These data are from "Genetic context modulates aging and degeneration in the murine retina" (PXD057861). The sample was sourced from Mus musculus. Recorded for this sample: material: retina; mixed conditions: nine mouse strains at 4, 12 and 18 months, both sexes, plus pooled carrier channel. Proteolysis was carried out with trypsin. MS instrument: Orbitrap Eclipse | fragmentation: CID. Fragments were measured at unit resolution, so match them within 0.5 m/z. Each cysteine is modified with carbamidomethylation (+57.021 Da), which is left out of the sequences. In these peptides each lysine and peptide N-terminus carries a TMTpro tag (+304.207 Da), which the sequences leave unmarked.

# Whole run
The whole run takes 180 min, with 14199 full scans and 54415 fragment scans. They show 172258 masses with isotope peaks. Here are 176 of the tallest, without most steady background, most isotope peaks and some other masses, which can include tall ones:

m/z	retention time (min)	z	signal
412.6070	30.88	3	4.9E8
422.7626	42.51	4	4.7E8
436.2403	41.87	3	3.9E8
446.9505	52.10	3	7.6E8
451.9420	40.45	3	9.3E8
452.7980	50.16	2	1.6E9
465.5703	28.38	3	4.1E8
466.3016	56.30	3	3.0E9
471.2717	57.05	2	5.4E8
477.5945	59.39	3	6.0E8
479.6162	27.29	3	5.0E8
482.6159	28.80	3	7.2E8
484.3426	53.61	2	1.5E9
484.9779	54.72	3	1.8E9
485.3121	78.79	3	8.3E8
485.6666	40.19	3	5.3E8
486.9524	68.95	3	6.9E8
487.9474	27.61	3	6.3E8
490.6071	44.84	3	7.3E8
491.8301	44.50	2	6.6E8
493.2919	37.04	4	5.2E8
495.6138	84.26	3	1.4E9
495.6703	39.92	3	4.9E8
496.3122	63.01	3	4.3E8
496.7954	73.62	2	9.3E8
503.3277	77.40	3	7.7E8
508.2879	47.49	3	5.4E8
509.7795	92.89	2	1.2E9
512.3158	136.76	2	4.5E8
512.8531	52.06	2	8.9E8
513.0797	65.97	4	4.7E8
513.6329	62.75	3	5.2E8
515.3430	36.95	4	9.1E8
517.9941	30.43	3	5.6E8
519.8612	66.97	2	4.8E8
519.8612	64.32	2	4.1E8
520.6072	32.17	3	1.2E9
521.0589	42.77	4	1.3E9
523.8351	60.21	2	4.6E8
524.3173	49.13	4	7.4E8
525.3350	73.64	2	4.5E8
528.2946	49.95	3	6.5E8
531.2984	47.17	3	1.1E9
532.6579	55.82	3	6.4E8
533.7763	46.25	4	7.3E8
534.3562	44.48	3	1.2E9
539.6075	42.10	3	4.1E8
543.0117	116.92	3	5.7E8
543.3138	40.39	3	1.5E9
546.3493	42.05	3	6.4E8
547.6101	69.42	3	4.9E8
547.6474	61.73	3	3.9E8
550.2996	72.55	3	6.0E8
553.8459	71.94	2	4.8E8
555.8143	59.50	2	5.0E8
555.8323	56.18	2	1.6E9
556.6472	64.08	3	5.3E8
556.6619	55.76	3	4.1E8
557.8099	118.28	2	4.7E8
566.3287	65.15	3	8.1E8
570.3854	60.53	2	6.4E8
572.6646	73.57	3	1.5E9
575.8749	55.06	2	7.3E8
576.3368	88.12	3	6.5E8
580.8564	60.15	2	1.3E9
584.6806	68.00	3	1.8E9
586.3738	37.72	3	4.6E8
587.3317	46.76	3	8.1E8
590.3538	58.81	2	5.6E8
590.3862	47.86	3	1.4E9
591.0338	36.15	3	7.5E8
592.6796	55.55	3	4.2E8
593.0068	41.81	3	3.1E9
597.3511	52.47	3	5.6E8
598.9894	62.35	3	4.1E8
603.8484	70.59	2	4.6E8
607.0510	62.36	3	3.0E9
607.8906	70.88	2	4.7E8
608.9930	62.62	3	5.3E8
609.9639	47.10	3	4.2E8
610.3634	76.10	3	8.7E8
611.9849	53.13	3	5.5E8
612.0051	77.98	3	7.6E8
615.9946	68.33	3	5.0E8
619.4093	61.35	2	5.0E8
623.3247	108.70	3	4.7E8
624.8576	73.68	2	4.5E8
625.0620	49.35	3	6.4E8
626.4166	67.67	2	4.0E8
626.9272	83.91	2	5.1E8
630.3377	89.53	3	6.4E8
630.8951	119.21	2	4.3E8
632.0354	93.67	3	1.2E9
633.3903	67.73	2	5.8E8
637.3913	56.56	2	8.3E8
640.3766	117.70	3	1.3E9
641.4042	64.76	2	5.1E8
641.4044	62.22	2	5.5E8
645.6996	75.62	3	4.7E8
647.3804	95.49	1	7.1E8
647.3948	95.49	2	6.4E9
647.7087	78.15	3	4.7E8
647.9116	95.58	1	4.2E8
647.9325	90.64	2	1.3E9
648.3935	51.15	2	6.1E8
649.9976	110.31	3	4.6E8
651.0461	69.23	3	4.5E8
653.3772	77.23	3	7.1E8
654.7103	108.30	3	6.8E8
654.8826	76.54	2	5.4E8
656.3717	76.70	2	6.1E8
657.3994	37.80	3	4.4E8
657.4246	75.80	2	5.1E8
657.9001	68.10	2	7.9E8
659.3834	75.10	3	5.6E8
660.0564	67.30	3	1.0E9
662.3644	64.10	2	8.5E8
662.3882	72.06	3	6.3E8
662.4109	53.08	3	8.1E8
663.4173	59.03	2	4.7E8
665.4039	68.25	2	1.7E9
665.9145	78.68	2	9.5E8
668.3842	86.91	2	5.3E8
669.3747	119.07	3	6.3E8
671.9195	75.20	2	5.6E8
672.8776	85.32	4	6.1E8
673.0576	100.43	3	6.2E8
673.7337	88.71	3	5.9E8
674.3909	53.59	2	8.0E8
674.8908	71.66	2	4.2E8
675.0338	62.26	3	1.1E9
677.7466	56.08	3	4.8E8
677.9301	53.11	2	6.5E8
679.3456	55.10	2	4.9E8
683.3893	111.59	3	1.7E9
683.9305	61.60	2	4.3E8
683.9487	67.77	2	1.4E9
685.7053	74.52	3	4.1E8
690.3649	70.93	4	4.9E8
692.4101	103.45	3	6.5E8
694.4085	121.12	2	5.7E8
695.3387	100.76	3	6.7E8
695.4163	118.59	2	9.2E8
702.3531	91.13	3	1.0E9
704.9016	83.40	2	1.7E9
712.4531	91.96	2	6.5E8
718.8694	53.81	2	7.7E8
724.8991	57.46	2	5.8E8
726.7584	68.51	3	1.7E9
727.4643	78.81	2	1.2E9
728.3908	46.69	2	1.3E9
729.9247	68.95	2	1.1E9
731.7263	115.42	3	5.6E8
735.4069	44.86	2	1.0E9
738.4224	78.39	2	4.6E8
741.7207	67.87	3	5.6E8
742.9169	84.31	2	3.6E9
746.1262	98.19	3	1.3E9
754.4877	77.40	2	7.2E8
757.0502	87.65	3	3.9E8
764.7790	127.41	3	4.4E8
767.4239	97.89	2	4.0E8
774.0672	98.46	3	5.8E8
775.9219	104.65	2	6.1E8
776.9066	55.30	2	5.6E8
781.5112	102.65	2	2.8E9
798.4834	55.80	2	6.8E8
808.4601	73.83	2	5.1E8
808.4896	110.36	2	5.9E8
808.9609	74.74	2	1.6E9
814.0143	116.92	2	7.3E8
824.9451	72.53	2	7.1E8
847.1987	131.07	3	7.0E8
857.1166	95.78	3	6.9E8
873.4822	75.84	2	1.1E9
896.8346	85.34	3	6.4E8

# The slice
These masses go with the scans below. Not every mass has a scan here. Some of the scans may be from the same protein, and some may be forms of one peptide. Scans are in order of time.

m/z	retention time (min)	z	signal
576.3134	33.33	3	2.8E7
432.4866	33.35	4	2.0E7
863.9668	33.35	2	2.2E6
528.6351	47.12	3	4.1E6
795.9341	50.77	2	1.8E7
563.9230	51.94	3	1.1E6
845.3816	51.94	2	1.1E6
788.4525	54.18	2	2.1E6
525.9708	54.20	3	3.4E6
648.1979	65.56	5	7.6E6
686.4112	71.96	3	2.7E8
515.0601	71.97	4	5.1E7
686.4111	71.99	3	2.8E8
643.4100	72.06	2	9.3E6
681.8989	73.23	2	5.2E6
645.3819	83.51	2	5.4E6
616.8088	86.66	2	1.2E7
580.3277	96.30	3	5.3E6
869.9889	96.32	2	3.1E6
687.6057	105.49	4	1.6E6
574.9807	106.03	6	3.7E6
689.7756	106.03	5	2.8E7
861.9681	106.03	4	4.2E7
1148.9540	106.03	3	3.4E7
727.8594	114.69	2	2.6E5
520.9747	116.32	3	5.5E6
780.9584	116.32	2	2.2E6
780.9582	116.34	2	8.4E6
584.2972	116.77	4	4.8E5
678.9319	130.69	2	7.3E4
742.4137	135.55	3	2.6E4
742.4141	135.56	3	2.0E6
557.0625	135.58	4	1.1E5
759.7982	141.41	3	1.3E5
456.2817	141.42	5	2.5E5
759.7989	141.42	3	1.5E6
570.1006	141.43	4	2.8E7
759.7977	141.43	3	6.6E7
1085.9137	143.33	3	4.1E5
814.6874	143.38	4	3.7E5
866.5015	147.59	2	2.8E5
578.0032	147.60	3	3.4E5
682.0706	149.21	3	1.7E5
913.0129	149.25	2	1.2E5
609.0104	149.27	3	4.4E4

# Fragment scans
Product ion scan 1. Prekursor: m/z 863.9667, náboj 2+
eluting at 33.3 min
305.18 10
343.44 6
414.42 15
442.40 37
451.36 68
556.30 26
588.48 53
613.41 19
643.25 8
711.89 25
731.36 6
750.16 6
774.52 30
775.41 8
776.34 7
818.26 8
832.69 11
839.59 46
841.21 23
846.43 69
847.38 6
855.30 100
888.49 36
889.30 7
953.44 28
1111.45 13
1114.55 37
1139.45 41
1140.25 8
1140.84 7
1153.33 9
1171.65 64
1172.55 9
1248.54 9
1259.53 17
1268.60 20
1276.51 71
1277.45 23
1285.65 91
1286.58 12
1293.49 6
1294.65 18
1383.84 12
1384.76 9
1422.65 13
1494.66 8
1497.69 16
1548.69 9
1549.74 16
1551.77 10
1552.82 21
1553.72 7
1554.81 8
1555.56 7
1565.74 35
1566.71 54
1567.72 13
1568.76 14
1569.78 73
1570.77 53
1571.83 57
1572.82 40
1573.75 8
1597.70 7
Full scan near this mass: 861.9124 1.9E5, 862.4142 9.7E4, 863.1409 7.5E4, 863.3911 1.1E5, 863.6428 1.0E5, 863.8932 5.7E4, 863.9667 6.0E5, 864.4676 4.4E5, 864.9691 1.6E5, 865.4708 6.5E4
Leading candidate: HNGPENWHK
Confidence: 99%
From: Carbonic anhydrase 2 (Ca2, P00920)
Marked peaks: 451.36 is y1, 588.48 is y2, 774.52 is y3, 888.49 is y4, 1114.55 is y6, 1171.65 is y7, 1285.65 is y8, 643.25 is y8^2, 442.40 is b1, 556.30 is b2, 613.41 is b3, 839.59 is b5, 953.44 is b6, 1139.45 is b7, 1276.51 is b8, 1268.60 is y8-17, 1259.53 is b8-17, 414.42 is a1, 1248.54 is a8, 855.30 is precursor-18^2, 775.41 is y3 13C, 889.30 is y4 13C, 1172.55 is y7 13C, 1277.45 is b8 13C, 1286.58 is y8 13C

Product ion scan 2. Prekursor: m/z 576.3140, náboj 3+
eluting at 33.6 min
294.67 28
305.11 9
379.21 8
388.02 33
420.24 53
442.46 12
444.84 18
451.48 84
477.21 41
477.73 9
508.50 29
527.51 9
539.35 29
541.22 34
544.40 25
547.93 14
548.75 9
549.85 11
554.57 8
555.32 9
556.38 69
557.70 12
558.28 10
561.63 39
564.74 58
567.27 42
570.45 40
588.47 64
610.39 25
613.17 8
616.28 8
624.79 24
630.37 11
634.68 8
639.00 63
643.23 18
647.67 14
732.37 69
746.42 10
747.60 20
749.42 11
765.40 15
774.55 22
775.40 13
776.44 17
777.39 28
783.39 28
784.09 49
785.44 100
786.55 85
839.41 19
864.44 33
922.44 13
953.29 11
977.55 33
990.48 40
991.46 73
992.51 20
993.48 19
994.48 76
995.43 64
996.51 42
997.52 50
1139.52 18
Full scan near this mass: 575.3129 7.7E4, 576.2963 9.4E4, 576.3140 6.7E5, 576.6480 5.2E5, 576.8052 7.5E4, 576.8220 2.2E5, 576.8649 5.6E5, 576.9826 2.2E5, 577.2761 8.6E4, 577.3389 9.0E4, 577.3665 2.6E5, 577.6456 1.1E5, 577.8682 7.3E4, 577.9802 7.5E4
The same neutral mass as scan 1, in a different charge state and at about the same time. Shared peaks include that scan's b1, b2, b3, b5, b7, y1, y2 and y3.
Leading candidate: HNGPENWHK
Confidence: 99%
From: Carbonic anhydrase 2 (Ca2, P00920)
Marked peaks: 451.48 is y1, 588.47 is y2, 774.55 is y3, 388.02 is y3^2, 444.84 is y4^2, 558.28 is y6^2, 442.46 is b1, 556.38 is b2, 613.17 is b3, 839.41 is b5, 420.24 is b5^2, 477.21 is b6^2, 1139.52 is b7, 639.00 is b8^2, 634.68 is y8-18^2, 539.35 is b2-17, 775.40 is y3 13C

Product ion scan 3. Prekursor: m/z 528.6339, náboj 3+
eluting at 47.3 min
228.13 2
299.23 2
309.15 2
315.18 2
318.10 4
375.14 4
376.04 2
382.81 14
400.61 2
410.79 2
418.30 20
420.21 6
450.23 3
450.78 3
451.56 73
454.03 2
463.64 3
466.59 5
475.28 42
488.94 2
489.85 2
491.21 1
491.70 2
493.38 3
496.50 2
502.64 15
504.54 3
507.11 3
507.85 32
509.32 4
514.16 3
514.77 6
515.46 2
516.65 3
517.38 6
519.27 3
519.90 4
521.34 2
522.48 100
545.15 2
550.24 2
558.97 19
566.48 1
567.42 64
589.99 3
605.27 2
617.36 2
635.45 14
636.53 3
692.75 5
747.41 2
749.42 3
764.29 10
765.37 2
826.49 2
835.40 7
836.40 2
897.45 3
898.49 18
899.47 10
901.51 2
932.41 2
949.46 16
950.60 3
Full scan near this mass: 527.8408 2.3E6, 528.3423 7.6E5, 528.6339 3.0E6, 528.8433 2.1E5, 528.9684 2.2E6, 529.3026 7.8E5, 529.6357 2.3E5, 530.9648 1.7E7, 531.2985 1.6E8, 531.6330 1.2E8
Leading candidate: DSQEANLAK
Confidence: 99%
From: Emopamil-binding protein-like (Ebpl, Q9D0P0)
Marked peaks: 451.56 is y1, 522.48 is y2, 635.45 is y3, 749.42 is y4, 410.79 is y5^2, 420.21 is b1, 764.29 is b4, 382.81 is b4^2, 835.40 is b5, 418.30 is b5^2, 567.42 is b8^2, 475.28 is y6^2 or b6^2, 949.46 is b6 or y6, 636.53 is y3 13C, 765.37 is b4 13C, 836.40 is b5 13C

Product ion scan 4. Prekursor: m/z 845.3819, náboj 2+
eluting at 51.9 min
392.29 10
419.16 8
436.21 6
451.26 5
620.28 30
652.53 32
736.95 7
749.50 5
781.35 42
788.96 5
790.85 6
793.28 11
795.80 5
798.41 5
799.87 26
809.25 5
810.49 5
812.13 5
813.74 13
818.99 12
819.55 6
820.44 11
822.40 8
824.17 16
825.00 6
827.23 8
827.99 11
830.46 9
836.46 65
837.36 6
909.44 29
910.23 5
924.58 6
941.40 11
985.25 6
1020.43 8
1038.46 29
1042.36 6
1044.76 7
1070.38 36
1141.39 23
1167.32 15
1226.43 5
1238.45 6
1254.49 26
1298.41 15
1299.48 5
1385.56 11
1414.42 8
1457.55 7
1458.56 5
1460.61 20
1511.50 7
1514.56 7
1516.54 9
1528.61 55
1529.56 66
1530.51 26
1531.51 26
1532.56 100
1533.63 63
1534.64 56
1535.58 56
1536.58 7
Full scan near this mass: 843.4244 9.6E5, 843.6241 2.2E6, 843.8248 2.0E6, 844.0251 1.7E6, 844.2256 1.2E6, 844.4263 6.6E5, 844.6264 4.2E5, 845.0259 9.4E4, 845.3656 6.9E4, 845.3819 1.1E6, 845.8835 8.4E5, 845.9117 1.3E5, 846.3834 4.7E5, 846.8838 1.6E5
Leading candidate: SMEECEALCTR
Confidence: 99%
From: Retinal-specific phospholipid-transporting ATPase ABCA4 (Abca4, O35600) (or a close relative)
Marked peaks: 436.21 is y3, 620.28 is y5, 749.50 is y6, 909.44 is y7, 1038.46 is y8, 1167.32 is y9, 1298.41 is y10, 392.29 is b1, 652.53 is b3, 781.35 is b4, 941.40 is b5, 1070.38 is b6, 1141.39 is b7, 1254.49 is b8, 1414.42 is b9, 419.16 is y3-17, 1020.43 is y8-18, 1042.36 is a6, 1226.43 is a8, 836.46 is precursor-18^2, 1299.48 is y10 13C

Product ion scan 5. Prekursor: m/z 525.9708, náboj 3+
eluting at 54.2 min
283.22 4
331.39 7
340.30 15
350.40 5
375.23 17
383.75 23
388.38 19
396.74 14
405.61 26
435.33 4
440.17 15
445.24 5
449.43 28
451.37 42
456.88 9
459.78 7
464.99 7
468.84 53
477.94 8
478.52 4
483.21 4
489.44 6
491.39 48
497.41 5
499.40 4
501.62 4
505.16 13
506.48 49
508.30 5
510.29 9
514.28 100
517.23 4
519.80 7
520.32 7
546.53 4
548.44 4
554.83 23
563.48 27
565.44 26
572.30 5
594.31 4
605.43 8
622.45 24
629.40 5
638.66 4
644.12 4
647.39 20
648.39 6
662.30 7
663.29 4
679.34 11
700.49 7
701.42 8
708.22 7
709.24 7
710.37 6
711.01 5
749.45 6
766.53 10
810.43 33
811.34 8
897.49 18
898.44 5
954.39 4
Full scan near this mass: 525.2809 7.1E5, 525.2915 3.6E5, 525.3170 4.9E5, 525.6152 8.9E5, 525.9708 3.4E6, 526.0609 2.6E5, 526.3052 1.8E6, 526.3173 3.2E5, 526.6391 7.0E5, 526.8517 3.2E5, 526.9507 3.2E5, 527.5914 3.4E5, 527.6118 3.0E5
Leading candidate: LAGTYSGGNK
Confidence: 99%
From: Retinal-specific phospholipid-transporting ATPase ABCA4 (Abca4, O35600)
Marked peaks: 451.37 is y1, 565.44 is y2, 622.45 is y3, 679.34 is y4, 340.30 is y4^2, 766.53 is y5, 383.75 is y5^2, 489.44 is b2, 546.53 is b3, 647.39 is b4, 810.43 is b5, 405.61 is b5^2, 897.49 is b6, 449.43 is b6^2, 954.39 is b7, 506.48 is b8^2, 563.48 is b9^2, 605.43 is y3-17, 629.40 is b4-18, 396.74 is b5-18^2, 440.17 is b6-18^2, 468.84 is b7-18^2, 648.39 is b4 13C, 811.34 is b5 13C, 898.44 is b6 13C

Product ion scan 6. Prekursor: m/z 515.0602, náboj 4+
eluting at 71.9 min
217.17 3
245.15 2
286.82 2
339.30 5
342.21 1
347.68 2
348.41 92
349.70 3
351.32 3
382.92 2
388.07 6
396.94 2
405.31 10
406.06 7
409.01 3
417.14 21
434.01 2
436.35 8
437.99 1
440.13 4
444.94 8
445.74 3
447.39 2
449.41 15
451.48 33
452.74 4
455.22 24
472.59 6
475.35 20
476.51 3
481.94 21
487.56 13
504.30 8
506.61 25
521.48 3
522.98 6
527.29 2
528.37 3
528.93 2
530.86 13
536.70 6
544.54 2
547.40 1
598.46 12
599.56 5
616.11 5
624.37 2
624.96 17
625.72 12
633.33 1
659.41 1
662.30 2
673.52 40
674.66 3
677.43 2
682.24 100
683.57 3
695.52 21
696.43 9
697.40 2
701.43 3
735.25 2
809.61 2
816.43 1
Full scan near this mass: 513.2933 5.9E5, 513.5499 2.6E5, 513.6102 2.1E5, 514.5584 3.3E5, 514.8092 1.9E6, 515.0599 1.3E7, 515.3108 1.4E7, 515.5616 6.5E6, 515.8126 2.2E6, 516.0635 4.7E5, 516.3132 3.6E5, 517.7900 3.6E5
Leading candidate: GIPEDKNPFK
Confidence: 99%
From: Guanine nucleotide-binding protein G(T) subunit gamma-T1 (Gngt1, Q61012) (or a close relative)
Marked peaks: 451.48 is y1, 598.46 is y2, 695.52 is y3, 348.41 is y3^2, 809.61 is y4, 405.31 is y4^2, 475.35 is b2, 701.43 is b4, 624.96 is b6^2, 682.24 is b7^2, 476.51 is b2 13C, 599.56 is y2 13C, 696.43 is y3 13C

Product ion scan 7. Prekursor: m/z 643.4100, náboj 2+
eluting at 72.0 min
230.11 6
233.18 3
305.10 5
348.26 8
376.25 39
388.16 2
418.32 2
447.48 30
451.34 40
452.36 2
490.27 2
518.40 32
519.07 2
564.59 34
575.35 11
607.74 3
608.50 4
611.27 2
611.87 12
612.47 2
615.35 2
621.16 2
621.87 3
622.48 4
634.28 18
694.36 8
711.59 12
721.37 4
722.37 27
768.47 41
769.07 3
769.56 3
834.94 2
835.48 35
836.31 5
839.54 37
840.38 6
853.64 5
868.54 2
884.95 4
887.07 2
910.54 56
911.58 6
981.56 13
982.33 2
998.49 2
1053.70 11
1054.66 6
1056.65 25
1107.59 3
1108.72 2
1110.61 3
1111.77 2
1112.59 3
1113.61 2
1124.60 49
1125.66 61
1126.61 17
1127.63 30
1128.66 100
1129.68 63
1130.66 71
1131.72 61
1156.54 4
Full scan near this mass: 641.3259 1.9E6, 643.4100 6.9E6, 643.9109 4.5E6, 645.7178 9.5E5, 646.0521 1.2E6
Leading candidate: AAAFVAK
Confidence: 95%
From: ATP-dependent RNA helicase DHX58 (Dhx58, Q99J87)
Marked peaks: 451.34 is y1, 768.47 is y4, 839.54 is y5, 910.54 is y6, 376.25 is b1, 518.40 is b3, 835.48 is b6, 348.26 is a1, 490.27 is a3, 447.48 is b2 or y6-17^2, 634.28 is precursor-18^2, 452.36 is y1 13C, 836.31 is b6 13C, 840.38 is y5 13C, 911.58 is y6 13C

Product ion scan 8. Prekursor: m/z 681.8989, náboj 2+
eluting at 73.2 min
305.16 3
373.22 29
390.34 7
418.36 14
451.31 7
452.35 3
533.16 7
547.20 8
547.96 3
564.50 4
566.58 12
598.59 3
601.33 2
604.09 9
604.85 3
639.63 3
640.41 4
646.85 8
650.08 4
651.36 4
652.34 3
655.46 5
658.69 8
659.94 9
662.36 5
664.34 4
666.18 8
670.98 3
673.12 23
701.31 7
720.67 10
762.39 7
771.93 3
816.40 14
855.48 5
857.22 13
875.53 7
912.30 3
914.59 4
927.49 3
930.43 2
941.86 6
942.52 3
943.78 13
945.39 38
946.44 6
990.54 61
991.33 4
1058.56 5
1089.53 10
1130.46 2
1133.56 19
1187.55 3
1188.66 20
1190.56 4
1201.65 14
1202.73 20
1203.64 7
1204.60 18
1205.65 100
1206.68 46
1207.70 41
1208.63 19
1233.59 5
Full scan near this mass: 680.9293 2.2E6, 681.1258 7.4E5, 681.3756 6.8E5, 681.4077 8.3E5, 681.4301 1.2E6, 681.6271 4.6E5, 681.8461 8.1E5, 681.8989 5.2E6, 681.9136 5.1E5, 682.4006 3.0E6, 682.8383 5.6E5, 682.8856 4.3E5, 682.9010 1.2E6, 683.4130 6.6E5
Leading candidate: IETNLDVVR
Confidence: 99%
From: Retinal-specific phospholipid-transporting ATPase ABCA4 (Abca4, O35600)
Marked peaks: 373.22 is y3, 601.33 is y5, 816.40 is y7, 945.39 is y8, 418.36 is b1, 547.20 is b2, 762.39 is b4, 875.53 is b5, 990.54 is b6, 1089.53 is b7, 1188.66 is b8, 927.49 is y8-18, 390.34 is a1, 673.12 is precursor-18^2, 946.44 is y8 13C

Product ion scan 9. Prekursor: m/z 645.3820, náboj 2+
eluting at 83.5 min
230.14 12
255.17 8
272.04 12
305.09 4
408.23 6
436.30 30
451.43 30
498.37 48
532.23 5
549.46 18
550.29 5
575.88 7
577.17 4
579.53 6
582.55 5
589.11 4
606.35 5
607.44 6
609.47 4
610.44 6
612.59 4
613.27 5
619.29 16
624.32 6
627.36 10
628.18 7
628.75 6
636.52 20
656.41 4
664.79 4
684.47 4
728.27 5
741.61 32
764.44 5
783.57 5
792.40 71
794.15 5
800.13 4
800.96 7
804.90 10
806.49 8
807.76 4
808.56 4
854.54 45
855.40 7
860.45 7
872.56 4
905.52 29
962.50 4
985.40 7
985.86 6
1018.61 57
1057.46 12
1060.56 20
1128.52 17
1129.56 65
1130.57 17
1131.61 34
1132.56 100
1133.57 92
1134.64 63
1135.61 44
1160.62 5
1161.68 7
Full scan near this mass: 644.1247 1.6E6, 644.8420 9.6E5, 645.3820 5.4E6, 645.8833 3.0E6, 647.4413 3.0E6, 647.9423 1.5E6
Leading candidate: MLGGEIIPR
Confidence: 99%
From: DNA damage-binding protein 1 (Ddb1, Q3U1J4)
Marked peaks: 272.04 is y2, 498.37 is y4, 627.36 is y5, 684.47 is y6, 741.61 is y7, 854.54 is y8, 436.30 is b1, 549.46 is b2, 606.35 is b3, 792.40 is b5, 905.52 is b6, 1018.61 is b7, 255.17 is y2-17, 609.47 is y5-18, 610.44 is y5-17, 408.23 is a1, 764.44 is a5, 636.52 is precursor-18^2, 550.29 is b2 13C, 855.40 is y8 13C

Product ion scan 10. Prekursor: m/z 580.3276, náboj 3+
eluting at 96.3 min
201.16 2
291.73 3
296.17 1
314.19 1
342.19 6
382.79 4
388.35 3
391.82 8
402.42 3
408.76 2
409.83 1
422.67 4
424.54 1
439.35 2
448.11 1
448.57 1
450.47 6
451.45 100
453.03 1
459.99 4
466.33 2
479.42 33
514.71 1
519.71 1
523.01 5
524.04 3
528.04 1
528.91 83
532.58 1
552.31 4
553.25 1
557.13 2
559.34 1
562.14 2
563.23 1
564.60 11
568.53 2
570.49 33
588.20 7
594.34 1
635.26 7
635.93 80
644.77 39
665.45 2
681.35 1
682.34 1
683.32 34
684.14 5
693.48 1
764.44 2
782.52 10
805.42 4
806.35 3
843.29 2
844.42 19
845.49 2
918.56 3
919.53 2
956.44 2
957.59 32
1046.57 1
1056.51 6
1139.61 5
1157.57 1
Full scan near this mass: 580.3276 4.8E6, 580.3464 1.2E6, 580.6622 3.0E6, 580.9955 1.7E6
Leading candidate: FGDGYIVTMK
Confidence: 99%
From: Retinal-specific phospholipid-transporting ATPase ABCA4 (Abca4, O35600)
Marked peaks: 451.45 is y1, 291.73 is y2^2, 683.32 is y3, 342.19 is y3^2, 782.52 is y4, 391.82 is y4^2, 844.42 is b5, 422.67 is b5^2, 957.59 is b6, 479.42 is b6^2, 1056.51 is b7, 528.91 is b7^2, 564.60 is y2-18, 665.45 is y3-18, 764.44 is y4-18, 439.35 is y5-18^2, 1139.61 is b8-18, 570.49 is b8-18^2, 644.77 is b9^2 or y9^2, 684.14 is y3 13C, 845.49 is b5 13C

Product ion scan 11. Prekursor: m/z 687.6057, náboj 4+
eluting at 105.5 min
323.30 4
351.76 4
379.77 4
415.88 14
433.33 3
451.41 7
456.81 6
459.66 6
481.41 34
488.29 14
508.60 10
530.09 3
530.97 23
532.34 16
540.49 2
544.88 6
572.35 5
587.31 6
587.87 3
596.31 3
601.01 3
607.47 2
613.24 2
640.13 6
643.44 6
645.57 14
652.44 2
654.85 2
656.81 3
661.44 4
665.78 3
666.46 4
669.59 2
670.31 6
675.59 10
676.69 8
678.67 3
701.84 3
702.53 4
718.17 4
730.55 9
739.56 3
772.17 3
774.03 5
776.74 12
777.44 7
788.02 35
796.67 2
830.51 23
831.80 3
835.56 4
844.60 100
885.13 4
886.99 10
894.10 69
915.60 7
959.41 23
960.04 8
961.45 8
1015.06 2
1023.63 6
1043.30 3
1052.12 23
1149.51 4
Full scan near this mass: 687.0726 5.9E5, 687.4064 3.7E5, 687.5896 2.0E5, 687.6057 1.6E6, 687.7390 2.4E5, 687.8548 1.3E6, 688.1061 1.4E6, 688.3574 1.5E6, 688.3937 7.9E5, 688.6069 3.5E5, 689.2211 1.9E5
Leading candidate: QVLGQMVIDEELLGDGHSYSPR
Confidence: 99%
From: Proteasome subunit beta type-4 (Psmb4, P99026)
Marked peaks: 488.29 is y9^2, 665.78 is y12^2, 730.55 is y13^2, 788.02 is y14^2, 844.60 is y15^2, 894.10 is y16^2, 959.41 is y17^2, 1023.63 is y18^2, 1052.12 is y19^2, 433.33 is b1, 532.34 is b2, 645.57 is b3, 702.53 is b4, 415.88 is b5^2, 961.45 is b6, 530.97 is b7^2, 886.99 is b13^2, 481.41 is b6^2 or y13-18^3, 830.51 is b5 or b12^2

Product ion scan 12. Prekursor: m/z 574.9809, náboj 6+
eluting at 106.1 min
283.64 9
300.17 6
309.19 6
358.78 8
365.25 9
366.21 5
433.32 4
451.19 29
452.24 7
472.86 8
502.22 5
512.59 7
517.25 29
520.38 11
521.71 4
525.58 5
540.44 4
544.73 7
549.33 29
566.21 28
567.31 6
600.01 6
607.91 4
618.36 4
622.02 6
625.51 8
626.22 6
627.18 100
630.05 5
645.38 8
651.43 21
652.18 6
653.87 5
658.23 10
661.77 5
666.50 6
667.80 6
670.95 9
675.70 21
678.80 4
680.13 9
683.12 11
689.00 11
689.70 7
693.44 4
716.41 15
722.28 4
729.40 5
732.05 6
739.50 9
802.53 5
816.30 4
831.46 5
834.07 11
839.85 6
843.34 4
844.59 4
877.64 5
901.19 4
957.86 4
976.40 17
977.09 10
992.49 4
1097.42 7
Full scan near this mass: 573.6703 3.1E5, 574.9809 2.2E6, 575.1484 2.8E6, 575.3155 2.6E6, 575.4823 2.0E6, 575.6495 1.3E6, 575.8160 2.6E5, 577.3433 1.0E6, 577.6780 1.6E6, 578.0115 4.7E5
Leading candidate: QSPVDIDTATAQHDPALQPLLISYDK
Confidence: 99%
From: Carbonic anhydrase 2 (Ca2, P00920)
Marked peaks: 451.19 is y1, 566.21 is y2, 283.64 is y2^2, 729.40 is y3, 365.25 is y3^2, 816.30 is y4, 627.18 is y8^2, 520.38 is b2, 716.41 is b4, 358.78 is b4^2, 472.86 is b6^2, 976.40 is b16^2, 549.33 is y2-17, 502.22 is b2-18, 452.24 is y1 13C, 567.31 is y2 13C

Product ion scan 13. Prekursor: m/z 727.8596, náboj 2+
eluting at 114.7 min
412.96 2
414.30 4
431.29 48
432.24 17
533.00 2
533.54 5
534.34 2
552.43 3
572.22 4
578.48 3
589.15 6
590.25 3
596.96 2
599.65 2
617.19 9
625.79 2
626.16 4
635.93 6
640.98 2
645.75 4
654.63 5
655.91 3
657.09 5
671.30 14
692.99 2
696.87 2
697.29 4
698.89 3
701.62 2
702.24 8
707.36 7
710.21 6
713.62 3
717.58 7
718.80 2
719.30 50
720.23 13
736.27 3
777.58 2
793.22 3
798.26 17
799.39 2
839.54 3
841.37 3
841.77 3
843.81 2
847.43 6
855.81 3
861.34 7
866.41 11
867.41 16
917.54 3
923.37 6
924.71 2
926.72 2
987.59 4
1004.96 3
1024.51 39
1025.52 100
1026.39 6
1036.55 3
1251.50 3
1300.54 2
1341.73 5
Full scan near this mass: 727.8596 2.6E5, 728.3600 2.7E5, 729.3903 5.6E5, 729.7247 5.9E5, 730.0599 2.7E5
Leading candidate: DIWFGTPEGE
Confidence: 98%
From: Malate dehydrogenase, cytoplasmic (Mdh1, P14152)
Marked peaks: 431.29 is y4, 589.15 is y6, 736.27 is y7, 866.41 is b4, 923.37 is b5, 1024.51 is b6, 432.24 is y4 13C, 590.25 is y6 13C

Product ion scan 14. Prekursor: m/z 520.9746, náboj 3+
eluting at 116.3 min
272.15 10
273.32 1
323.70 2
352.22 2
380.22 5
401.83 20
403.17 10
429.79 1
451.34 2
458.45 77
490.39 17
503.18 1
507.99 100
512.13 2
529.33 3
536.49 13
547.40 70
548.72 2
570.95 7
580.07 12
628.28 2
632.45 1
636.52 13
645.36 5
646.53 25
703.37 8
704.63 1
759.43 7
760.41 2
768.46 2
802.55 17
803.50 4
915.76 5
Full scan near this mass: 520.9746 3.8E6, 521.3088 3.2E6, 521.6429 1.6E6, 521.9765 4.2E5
Leading candidate: LDVAVLVGSMPR
Confidence: 99%
From: Malate dehydrogenase, cytoplasmic (Mdh1, P14152)
Marked peaks: 272.15 is y2, 403.17 is y3, 490.39 is y4, 547.40 is y5, 646.53 is y6, 759.43 is y7, 380.22 is y7^2, 703.37 is b4, 352.22 is b4^2, 802.55 is b5, 401.83 is b5^2, 915.76 is b6, 458.45 is b6^2, 507.99 is b7^2, 536.49 is b8^2, 580.07 is b9^2, 645.36 is b10^2, 529.33 is y5-18, 570.95 is b9-18^2, 636.52 is b10-18^2, 760.41 is y7 13C, 803.50 is b5 13C

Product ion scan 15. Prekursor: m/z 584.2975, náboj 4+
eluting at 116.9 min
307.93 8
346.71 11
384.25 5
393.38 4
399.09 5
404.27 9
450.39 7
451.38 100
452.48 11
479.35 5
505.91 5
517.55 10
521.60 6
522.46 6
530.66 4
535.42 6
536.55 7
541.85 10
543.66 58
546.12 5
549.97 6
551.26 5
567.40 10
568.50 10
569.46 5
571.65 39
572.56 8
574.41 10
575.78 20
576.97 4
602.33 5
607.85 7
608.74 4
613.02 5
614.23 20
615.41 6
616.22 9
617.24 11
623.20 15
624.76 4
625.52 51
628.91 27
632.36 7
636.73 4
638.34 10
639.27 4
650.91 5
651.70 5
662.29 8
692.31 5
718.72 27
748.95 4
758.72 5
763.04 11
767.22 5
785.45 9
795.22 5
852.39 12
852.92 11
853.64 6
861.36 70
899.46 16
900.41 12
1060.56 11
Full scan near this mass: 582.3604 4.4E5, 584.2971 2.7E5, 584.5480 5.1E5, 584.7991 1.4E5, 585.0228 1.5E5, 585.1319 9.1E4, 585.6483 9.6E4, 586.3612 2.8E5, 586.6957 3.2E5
Leading candidate: VFSFNWYEDNNYK
Confidence: 99%
From: Retinal-specific phospholipid-transporting ATPase ABCA4 (Abca4, O35600)
Marked peaks: 451.38 is y1, 614.23 is y2, 625.52 is y7^2, 718.72 is y8^2, 404.27 is b1, 551.26 is b2, 638.34 is b3, 785.45 is b4, 899.46 is b5, 861.36 is b11^2, 543.66 is y6^2 or b6^2, 452.48 is y1 13C, 615.41 is y2 13C, 639.27 is b3 13C

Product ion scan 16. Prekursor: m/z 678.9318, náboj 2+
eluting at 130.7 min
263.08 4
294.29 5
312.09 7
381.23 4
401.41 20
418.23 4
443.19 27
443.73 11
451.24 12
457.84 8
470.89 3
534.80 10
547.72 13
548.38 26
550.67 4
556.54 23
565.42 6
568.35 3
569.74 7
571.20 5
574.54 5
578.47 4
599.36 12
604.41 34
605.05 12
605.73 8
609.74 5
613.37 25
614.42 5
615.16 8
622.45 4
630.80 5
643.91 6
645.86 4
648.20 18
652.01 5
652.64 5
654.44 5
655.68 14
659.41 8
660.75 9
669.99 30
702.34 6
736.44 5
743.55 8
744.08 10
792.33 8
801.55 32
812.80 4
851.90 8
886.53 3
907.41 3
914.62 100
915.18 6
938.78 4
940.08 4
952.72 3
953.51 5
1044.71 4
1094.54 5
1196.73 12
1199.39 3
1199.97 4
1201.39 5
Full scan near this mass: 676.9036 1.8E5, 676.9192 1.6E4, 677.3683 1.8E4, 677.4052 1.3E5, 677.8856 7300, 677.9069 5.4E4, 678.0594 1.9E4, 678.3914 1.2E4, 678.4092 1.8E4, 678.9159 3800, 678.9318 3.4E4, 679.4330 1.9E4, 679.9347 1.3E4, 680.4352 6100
Leading candidate: LFHVLPTLL
Confidence: 99%
From: Retinal-specific phospholipid-transporting ATPase ABCA4 (Abca4, O35600)
Marked peaks: 443.19 is y4, 556.54 is y5, 655.68 is y6, 792.33 is y7, 418.23 is b1, 565.42 is b2, 702.34 is b3, 801.55 is b4, 401.41 is b4^2, 914.62 is b5, 457.84 is b5^2, 613.37 is b8^2, 604.41 is b8-18^2, 669.99 is precursor-18^2

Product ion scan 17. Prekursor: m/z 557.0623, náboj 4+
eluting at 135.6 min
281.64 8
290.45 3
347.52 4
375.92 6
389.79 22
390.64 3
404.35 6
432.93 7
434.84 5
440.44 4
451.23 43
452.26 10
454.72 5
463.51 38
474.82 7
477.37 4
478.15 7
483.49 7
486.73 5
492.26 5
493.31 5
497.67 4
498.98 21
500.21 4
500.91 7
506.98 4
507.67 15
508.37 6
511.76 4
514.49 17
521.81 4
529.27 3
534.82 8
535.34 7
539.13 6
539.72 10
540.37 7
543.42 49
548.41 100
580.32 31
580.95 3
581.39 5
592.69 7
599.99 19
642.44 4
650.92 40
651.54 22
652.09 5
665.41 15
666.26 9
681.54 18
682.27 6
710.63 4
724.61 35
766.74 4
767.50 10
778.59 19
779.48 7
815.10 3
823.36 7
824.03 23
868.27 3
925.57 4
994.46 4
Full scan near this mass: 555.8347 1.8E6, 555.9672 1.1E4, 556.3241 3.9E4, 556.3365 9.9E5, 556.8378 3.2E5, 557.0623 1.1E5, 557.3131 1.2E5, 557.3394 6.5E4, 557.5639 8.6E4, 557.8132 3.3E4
Leading candidate: VFNLFCLYGNIEK
Confidence: 99%
From: Heterogeneous nuclear ribonucleoprotein L-like (Hnrnpll, Q921F4)
Marked peaks: 451.23 is y1, 580.32 is y2, 514.49 is y6^2, 650.92 is y8^2, 724.61 is y9^2, 665.41 is b3, 778.59 is b4, 389.79 is b4^2, 925.57 is b5, 463.51 is b5^2, 543.42 is b6^2, 599.99 is b7^2, 681.54 is b8^2, 452.26 is y1 13C, 779.48 is b4 13C

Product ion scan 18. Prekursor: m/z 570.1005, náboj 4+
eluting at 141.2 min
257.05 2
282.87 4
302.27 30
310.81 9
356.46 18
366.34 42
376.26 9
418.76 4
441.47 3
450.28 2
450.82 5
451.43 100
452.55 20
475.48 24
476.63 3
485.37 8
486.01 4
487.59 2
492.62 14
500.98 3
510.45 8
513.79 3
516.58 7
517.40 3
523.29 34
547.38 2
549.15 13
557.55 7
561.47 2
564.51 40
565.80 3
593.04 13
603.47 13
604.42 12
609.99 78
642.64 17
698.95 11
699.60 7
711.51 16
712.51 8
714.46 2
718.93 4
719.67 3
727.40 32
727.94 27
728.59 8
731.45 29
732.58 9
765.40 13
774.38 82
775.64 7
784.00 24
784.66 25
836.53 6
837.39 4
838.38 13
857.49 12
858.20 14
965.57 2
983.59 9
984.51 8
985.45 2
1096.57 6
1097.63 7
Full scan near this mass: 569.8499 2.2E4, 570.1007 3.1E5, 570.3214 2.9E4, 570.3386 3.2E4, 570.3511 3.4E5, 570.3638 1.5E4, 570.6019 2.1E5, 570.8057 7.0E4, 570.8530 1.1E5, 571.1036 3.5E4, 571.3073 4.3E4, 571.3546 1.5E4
Leading candidate: AVQQPDGLAVLGIFLK
Confidence: 99%
From: Carbonic anhydrase 2 (Ca2, P00920)
Marked peaks: 451.43 is y1, 564.51 is y2, 282.87 is y2^2, 711.51 is y3, 356.46 is y3^2, 441.47 is y5^2, 774.38 is y12^2, 838.38 is y13^2, 376.26 is b1, 475.48 is b2, 603.47 is b3, 302.27 is b3^2, 731.45 is b4, 366.34 is b4^2, 557.55 is b8^2, 593.04 is b9^2, 642.64 is b10^2, 698.95 is b11^2, 727.40 is b12^2, 784.00 is b13^2, 857.49 is b14^2, 714.46 is b4-17, 983.59 is b7-17, 452.55 is y1 13C, 476.63 is b2 13C, 712.51 is y3 13C, 732.58 is b4 13C, 984.51 is b7-17 13C

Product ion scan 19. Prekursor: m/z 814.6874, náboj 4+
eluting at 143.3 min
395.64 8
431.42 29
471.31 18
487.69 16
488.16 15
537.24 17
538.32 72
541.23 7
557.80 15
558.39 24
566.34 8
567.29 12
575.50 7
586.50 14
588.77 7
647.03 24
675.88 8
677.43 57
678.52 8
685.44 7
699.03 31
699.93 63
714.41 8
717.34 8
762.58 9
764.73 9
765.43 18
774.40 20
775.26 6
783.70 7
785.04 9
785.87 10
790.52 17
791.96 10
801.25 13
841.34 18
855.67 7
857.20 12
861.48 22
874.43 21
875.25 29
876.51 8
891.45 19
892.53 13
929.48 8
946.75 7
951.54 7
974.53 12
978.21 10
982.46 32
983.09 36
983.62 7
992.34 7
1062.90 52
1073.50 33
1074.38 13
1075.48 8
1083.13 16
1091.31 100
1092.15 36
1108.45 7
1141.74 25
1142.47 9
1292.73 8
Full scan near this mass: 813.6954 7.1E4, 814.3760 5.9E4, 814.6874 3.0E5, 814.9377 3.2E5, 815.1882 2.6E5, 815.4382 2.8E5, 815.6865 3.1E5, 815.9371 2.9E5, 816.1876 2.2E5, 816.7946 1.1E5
Leading candidate: LSTAIALTGCPPLLLLDEPTTGMDPQAR
Confidence: 90%
From: Retinal-specific phospholipid-transporting ATPase ABCA4 (Abca4, O35600)
Marked peaks: 471.31 is y4, 717.34 is y6, 774.40 is y7, 1073.50 is y10, 537.24 is y10^2, 982.46 is y18^2, 1062.90 is y19^2, 1091.31 is y20^2, 1141.74 is y21^2, 677.43 is b4, 790.52 is b5, 861.48 is b6, 538.32 is b8^2, 1292.73 is b10, 857.20 is b14^2, 876.51 is y16-18^2, 678.52 is b4 13C, 775.26 is y7 13C, 1074.38 is y10 13C

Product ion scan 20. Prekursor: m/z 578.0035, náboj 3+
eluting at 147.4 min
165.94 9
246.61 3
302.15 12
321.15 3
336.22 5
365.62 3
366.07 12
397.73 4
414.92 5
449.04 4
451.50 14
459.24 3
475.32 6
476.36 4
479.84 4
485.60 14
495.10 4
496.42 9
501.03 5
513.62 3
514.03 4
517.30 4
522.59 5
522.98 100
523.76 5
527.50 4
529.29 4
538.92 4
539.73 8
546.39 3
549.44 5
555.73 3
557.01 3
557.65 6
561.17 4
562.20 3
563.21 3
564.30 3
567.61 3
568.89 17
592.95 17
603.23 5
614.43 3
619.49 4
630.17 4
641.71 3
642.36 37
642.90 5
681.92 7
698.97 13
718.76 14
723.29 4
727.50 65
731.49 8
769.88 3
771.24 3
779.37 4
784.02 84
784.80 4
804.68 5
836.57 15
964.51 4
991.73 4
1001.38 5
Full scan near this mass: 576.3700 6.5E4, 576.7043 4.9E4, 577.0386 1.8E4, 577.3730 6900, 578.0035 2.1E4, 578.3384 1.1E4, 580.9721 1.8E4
Compared with scan 18, the neutral mass is about 545.38 Da lighter. Shared peaks include scan 18's b3, b3^2, b4, b9^2, b10^2, b11^2, b12^2 and b13^2. Moved by the same mass: scan 18's y3 to 165.94 (y1 here).
Leading candidate: AVQQPDGLAVLGIF
Confidence: 90%
From: Carbonic anhydrase 2 (Ca2, P00920)
Marked peaks: 165.94 is y1, 336.22 is y3, 1001.38 is y10, 475.32 is b2, 603.23 is b3, 302.15 is b3^2, 731.49 is b4, 592.95 is b9^2, 642.36 is b10^2, 698.97 is b11^2, 727.50 is b12^2, 784.02 is b13^2, 718.76 is b12-18^2 or b12-17^2

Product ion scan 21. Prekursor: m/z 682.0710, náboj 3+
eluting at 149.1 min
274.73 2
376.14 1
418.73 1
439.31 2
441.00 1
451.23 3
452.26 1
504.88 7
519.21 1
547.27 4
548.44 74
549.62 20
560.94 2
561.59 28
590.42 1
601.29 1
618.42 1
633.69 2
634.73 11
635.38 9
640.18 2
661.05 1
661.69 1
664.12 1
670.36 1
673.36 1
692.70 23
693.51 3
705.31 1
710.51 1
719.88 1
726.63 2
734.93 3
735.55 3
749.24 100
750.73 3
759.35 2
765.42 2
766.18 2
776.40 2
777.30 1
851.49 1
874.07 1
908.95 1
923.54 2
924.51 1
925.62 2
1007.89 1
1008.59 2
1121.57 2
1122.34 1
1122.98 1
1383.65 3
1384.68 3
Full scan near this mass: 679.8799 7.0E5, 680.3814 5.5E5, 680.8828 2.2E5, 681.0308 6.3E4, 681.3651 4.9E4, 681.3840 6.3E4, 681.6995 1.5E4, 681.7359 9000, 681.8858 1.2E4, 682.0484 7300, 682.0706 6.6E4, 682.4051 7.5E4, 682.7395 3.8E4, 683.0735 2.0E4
Leading candidate: LSIFDQLFDIPK
Confidence: 99%
From: Splicing factor 3A subunit 3 (Sf3a3, Q9D554)
Marked peaks: 451.23 is y1, 548.44 is y2, 776.40 is y4, 765.42 is b4, 1008.59 is b6, 504.88 is b6^2, 1121.57 is b7, 561.59 is b7^2, 634.73 is b8^2, 1383.65 is b9, 692.70 is b9^2, 749.24 is b10^2, 549.62 is y2 13C, 777.30 is y4 13C, 1384.68 is b9 13C

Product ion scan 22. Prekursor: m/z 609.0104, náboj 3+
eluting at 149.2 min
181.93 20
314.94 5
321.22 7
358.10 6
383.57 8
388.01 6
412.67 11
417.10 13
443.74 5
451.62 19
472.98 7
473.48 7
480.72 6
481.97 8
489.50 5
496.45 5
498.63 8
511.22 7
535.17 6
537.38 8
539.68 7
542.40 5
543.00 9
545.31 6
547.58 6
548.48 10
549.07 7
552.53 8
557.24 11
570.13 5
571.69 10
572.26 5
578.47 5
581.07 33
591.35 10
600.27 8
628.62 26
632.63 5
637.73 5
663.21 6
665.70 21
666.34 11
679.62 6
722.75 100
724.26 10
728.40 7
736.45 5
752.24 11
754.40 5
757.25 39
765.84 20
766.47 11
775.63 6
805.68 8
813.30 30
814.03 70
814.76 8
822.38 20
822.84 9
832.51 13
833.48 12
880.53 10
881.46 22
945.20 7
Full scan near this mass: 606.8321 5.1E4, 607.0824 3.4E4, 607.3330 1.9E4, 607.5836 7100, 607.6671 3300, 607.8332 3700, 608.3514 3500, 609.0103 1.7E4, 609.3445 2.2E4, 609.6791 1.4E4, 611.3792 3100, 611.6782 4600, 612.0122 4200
Leading candidate: VANWGIQSLGLSLY
Confidence: 90%
From: Retinal-specific phospholipid-transporting ATPase ABCA4 (Abca4, O35600)
Marked peaks: 181.93 is y1, 552.53 is y5, 880.53 is y8, 775.63 is b4, 832.51 is b5, 537.38 is b7^2, 581.07 is b8^2, 666.34 is b10^2, 722.75 is b11^2, 765.84 is b12^2, 822.38 is b13^2, 628.62 is b9-18^2, 757.25 is b12-18^2

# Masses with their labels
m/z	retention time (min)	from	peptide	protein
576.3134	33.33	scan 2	HNGPENWHK	Ca2
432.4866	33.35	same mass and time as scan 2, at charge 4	HNGPENWHK	Ca2
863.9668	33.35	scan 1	HNGPENWHK	Ca2
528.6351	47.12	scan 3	DSQEANLAK	Ebpl
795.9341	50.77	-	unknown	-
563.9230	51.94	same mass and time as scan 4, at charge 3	SMEECEALCTR	Abca4 (or a close relative)
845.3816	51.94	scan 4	SMEECEALCTR	Abca4 (or a close relative)
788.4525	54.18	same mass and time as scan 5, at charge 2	LAGTYSGGNK	Abca4
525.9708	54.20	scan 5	LAGTYSGGNK	Abca4
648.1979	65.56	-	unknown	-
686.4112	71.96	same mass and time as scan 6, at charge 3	GIPEDKNPFK	Gngt1 (or a close relative)
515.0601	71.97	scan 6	GIPEDKNPFK	Gngt1 (or a close relative)
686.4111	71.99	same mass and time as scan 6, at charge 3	GIPEDKNPFK	Gngt1 (or a close relative)
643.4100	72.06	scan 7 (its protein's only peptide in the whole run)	AAAFVAK	Dhx58 (rests on one peptide)
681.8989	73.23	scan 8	IETNLDVVR	Abca4
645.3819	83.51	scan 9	MLGGEIIPR	Ddb1
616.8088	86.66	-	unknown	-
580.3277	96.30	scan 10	FGDGYIVTMK	Abca4
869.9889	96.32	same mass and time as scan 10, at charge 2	FGDGYIVTMK	Abca4
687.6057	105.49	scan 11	QVLGQMVIDEELLGDGHSYSPR	Psmb4
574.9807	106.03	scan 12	QSPVDIDTATAQHDPALQPLLISYDK	Ca2
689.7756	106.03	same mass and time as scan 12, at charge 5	QSPVDIDTATAQHDPALQPLLISYDK	Ca2
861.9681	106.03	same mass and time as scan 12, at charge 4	QSPVDIDTATAQHDPALQPLLISYDK	Ca2
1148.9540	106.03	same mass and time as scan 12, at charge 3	QSPVDIDTATAQHDPALQPLLISYDK	Ca2
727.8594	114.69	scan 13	DIWFGTPEGE	Mdh1
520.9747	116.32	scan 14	LDVAVLVGSMPR	Mdh1
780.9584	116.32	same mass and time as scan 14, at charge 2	LDVAVLVGSMPR	Mdh1
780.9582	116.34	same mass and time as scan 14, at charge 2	LDVAVLVGSMPR	Mdh1
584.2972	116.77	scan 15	VFSFNWYEDNNYK	Abca4
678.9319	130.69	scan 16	LFHVLPTLL	Abca4
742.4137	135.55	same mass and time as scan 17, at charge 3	VFNLFCLYGNIEK	Hnrnpll
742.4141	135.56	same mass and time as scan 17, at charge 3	VFNLFCLYGNIEK	Hnrnpll
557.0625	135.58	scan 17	VFNLFCLYGNIEK	Hnrnpll
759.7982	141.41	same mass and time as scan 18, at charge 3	AVQQPDGLAVLGIFLK	Ca2
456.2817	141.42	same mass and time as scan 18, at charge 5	AVQQPDGLAVLGIFLK	Ca2
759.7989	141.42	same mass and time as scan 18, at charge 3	AVQQPDGLAVLGIFLK	Ca2
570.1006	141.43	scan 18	AVQQPDGLAVLGIFLK	Ca2
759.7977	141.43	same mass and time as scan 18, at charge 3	AVQQPDGLAVLGIFLK	Ca2
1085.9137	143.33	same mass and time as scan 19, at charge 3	LSTAIALTGCPPLLLLDEPTTGMDPQAR	Abca4
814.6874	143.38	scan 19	LSTAIALTGCPPLLLLDEPTTGMDPQAR	Abca4
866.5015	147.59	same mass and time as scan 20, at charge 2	AVQQPDGLAVLGIF	Ca2
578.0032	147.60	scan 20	AVQQPDGLAVLGIF	Ca2
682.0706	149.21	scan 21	LSIFDQLFDIPK	Sf3a3
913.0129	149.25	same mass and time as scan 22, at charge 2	VANWGIQSLGLSLY	Abca4
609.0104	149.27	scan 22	VANWGIQSLGLSLY	Abca4

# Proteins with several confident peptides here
- Scans 1, 2, 12, 18 and 20: 4 peptides of Carbonic anhydrase 2 (Ca2, P00920). These scans cover residues 10-18, 28-53 and 133-148 of its 260 residues.
- Scans 4, 5, 8, 10, 15, 16, 19 and 22: 8 peptides of Retinal-specific phospholipid-transporting ATPase ABCA4 (Abca4, O35600). These scans cover residues 253-261, 334-346, 994-1002, 2049-2062, 2066-2075, 2078-2105, 2128-2138 and 2160-2169 of its 2310 residues. 1 of the peptides could also come from a close relative.
- Scans 13 and 14: 2 peptides of Malate dehydrogenase, cytoplasmic (Mdh1, P14152). These scans cover residues 81-92 and 256-265 of its 334 residues.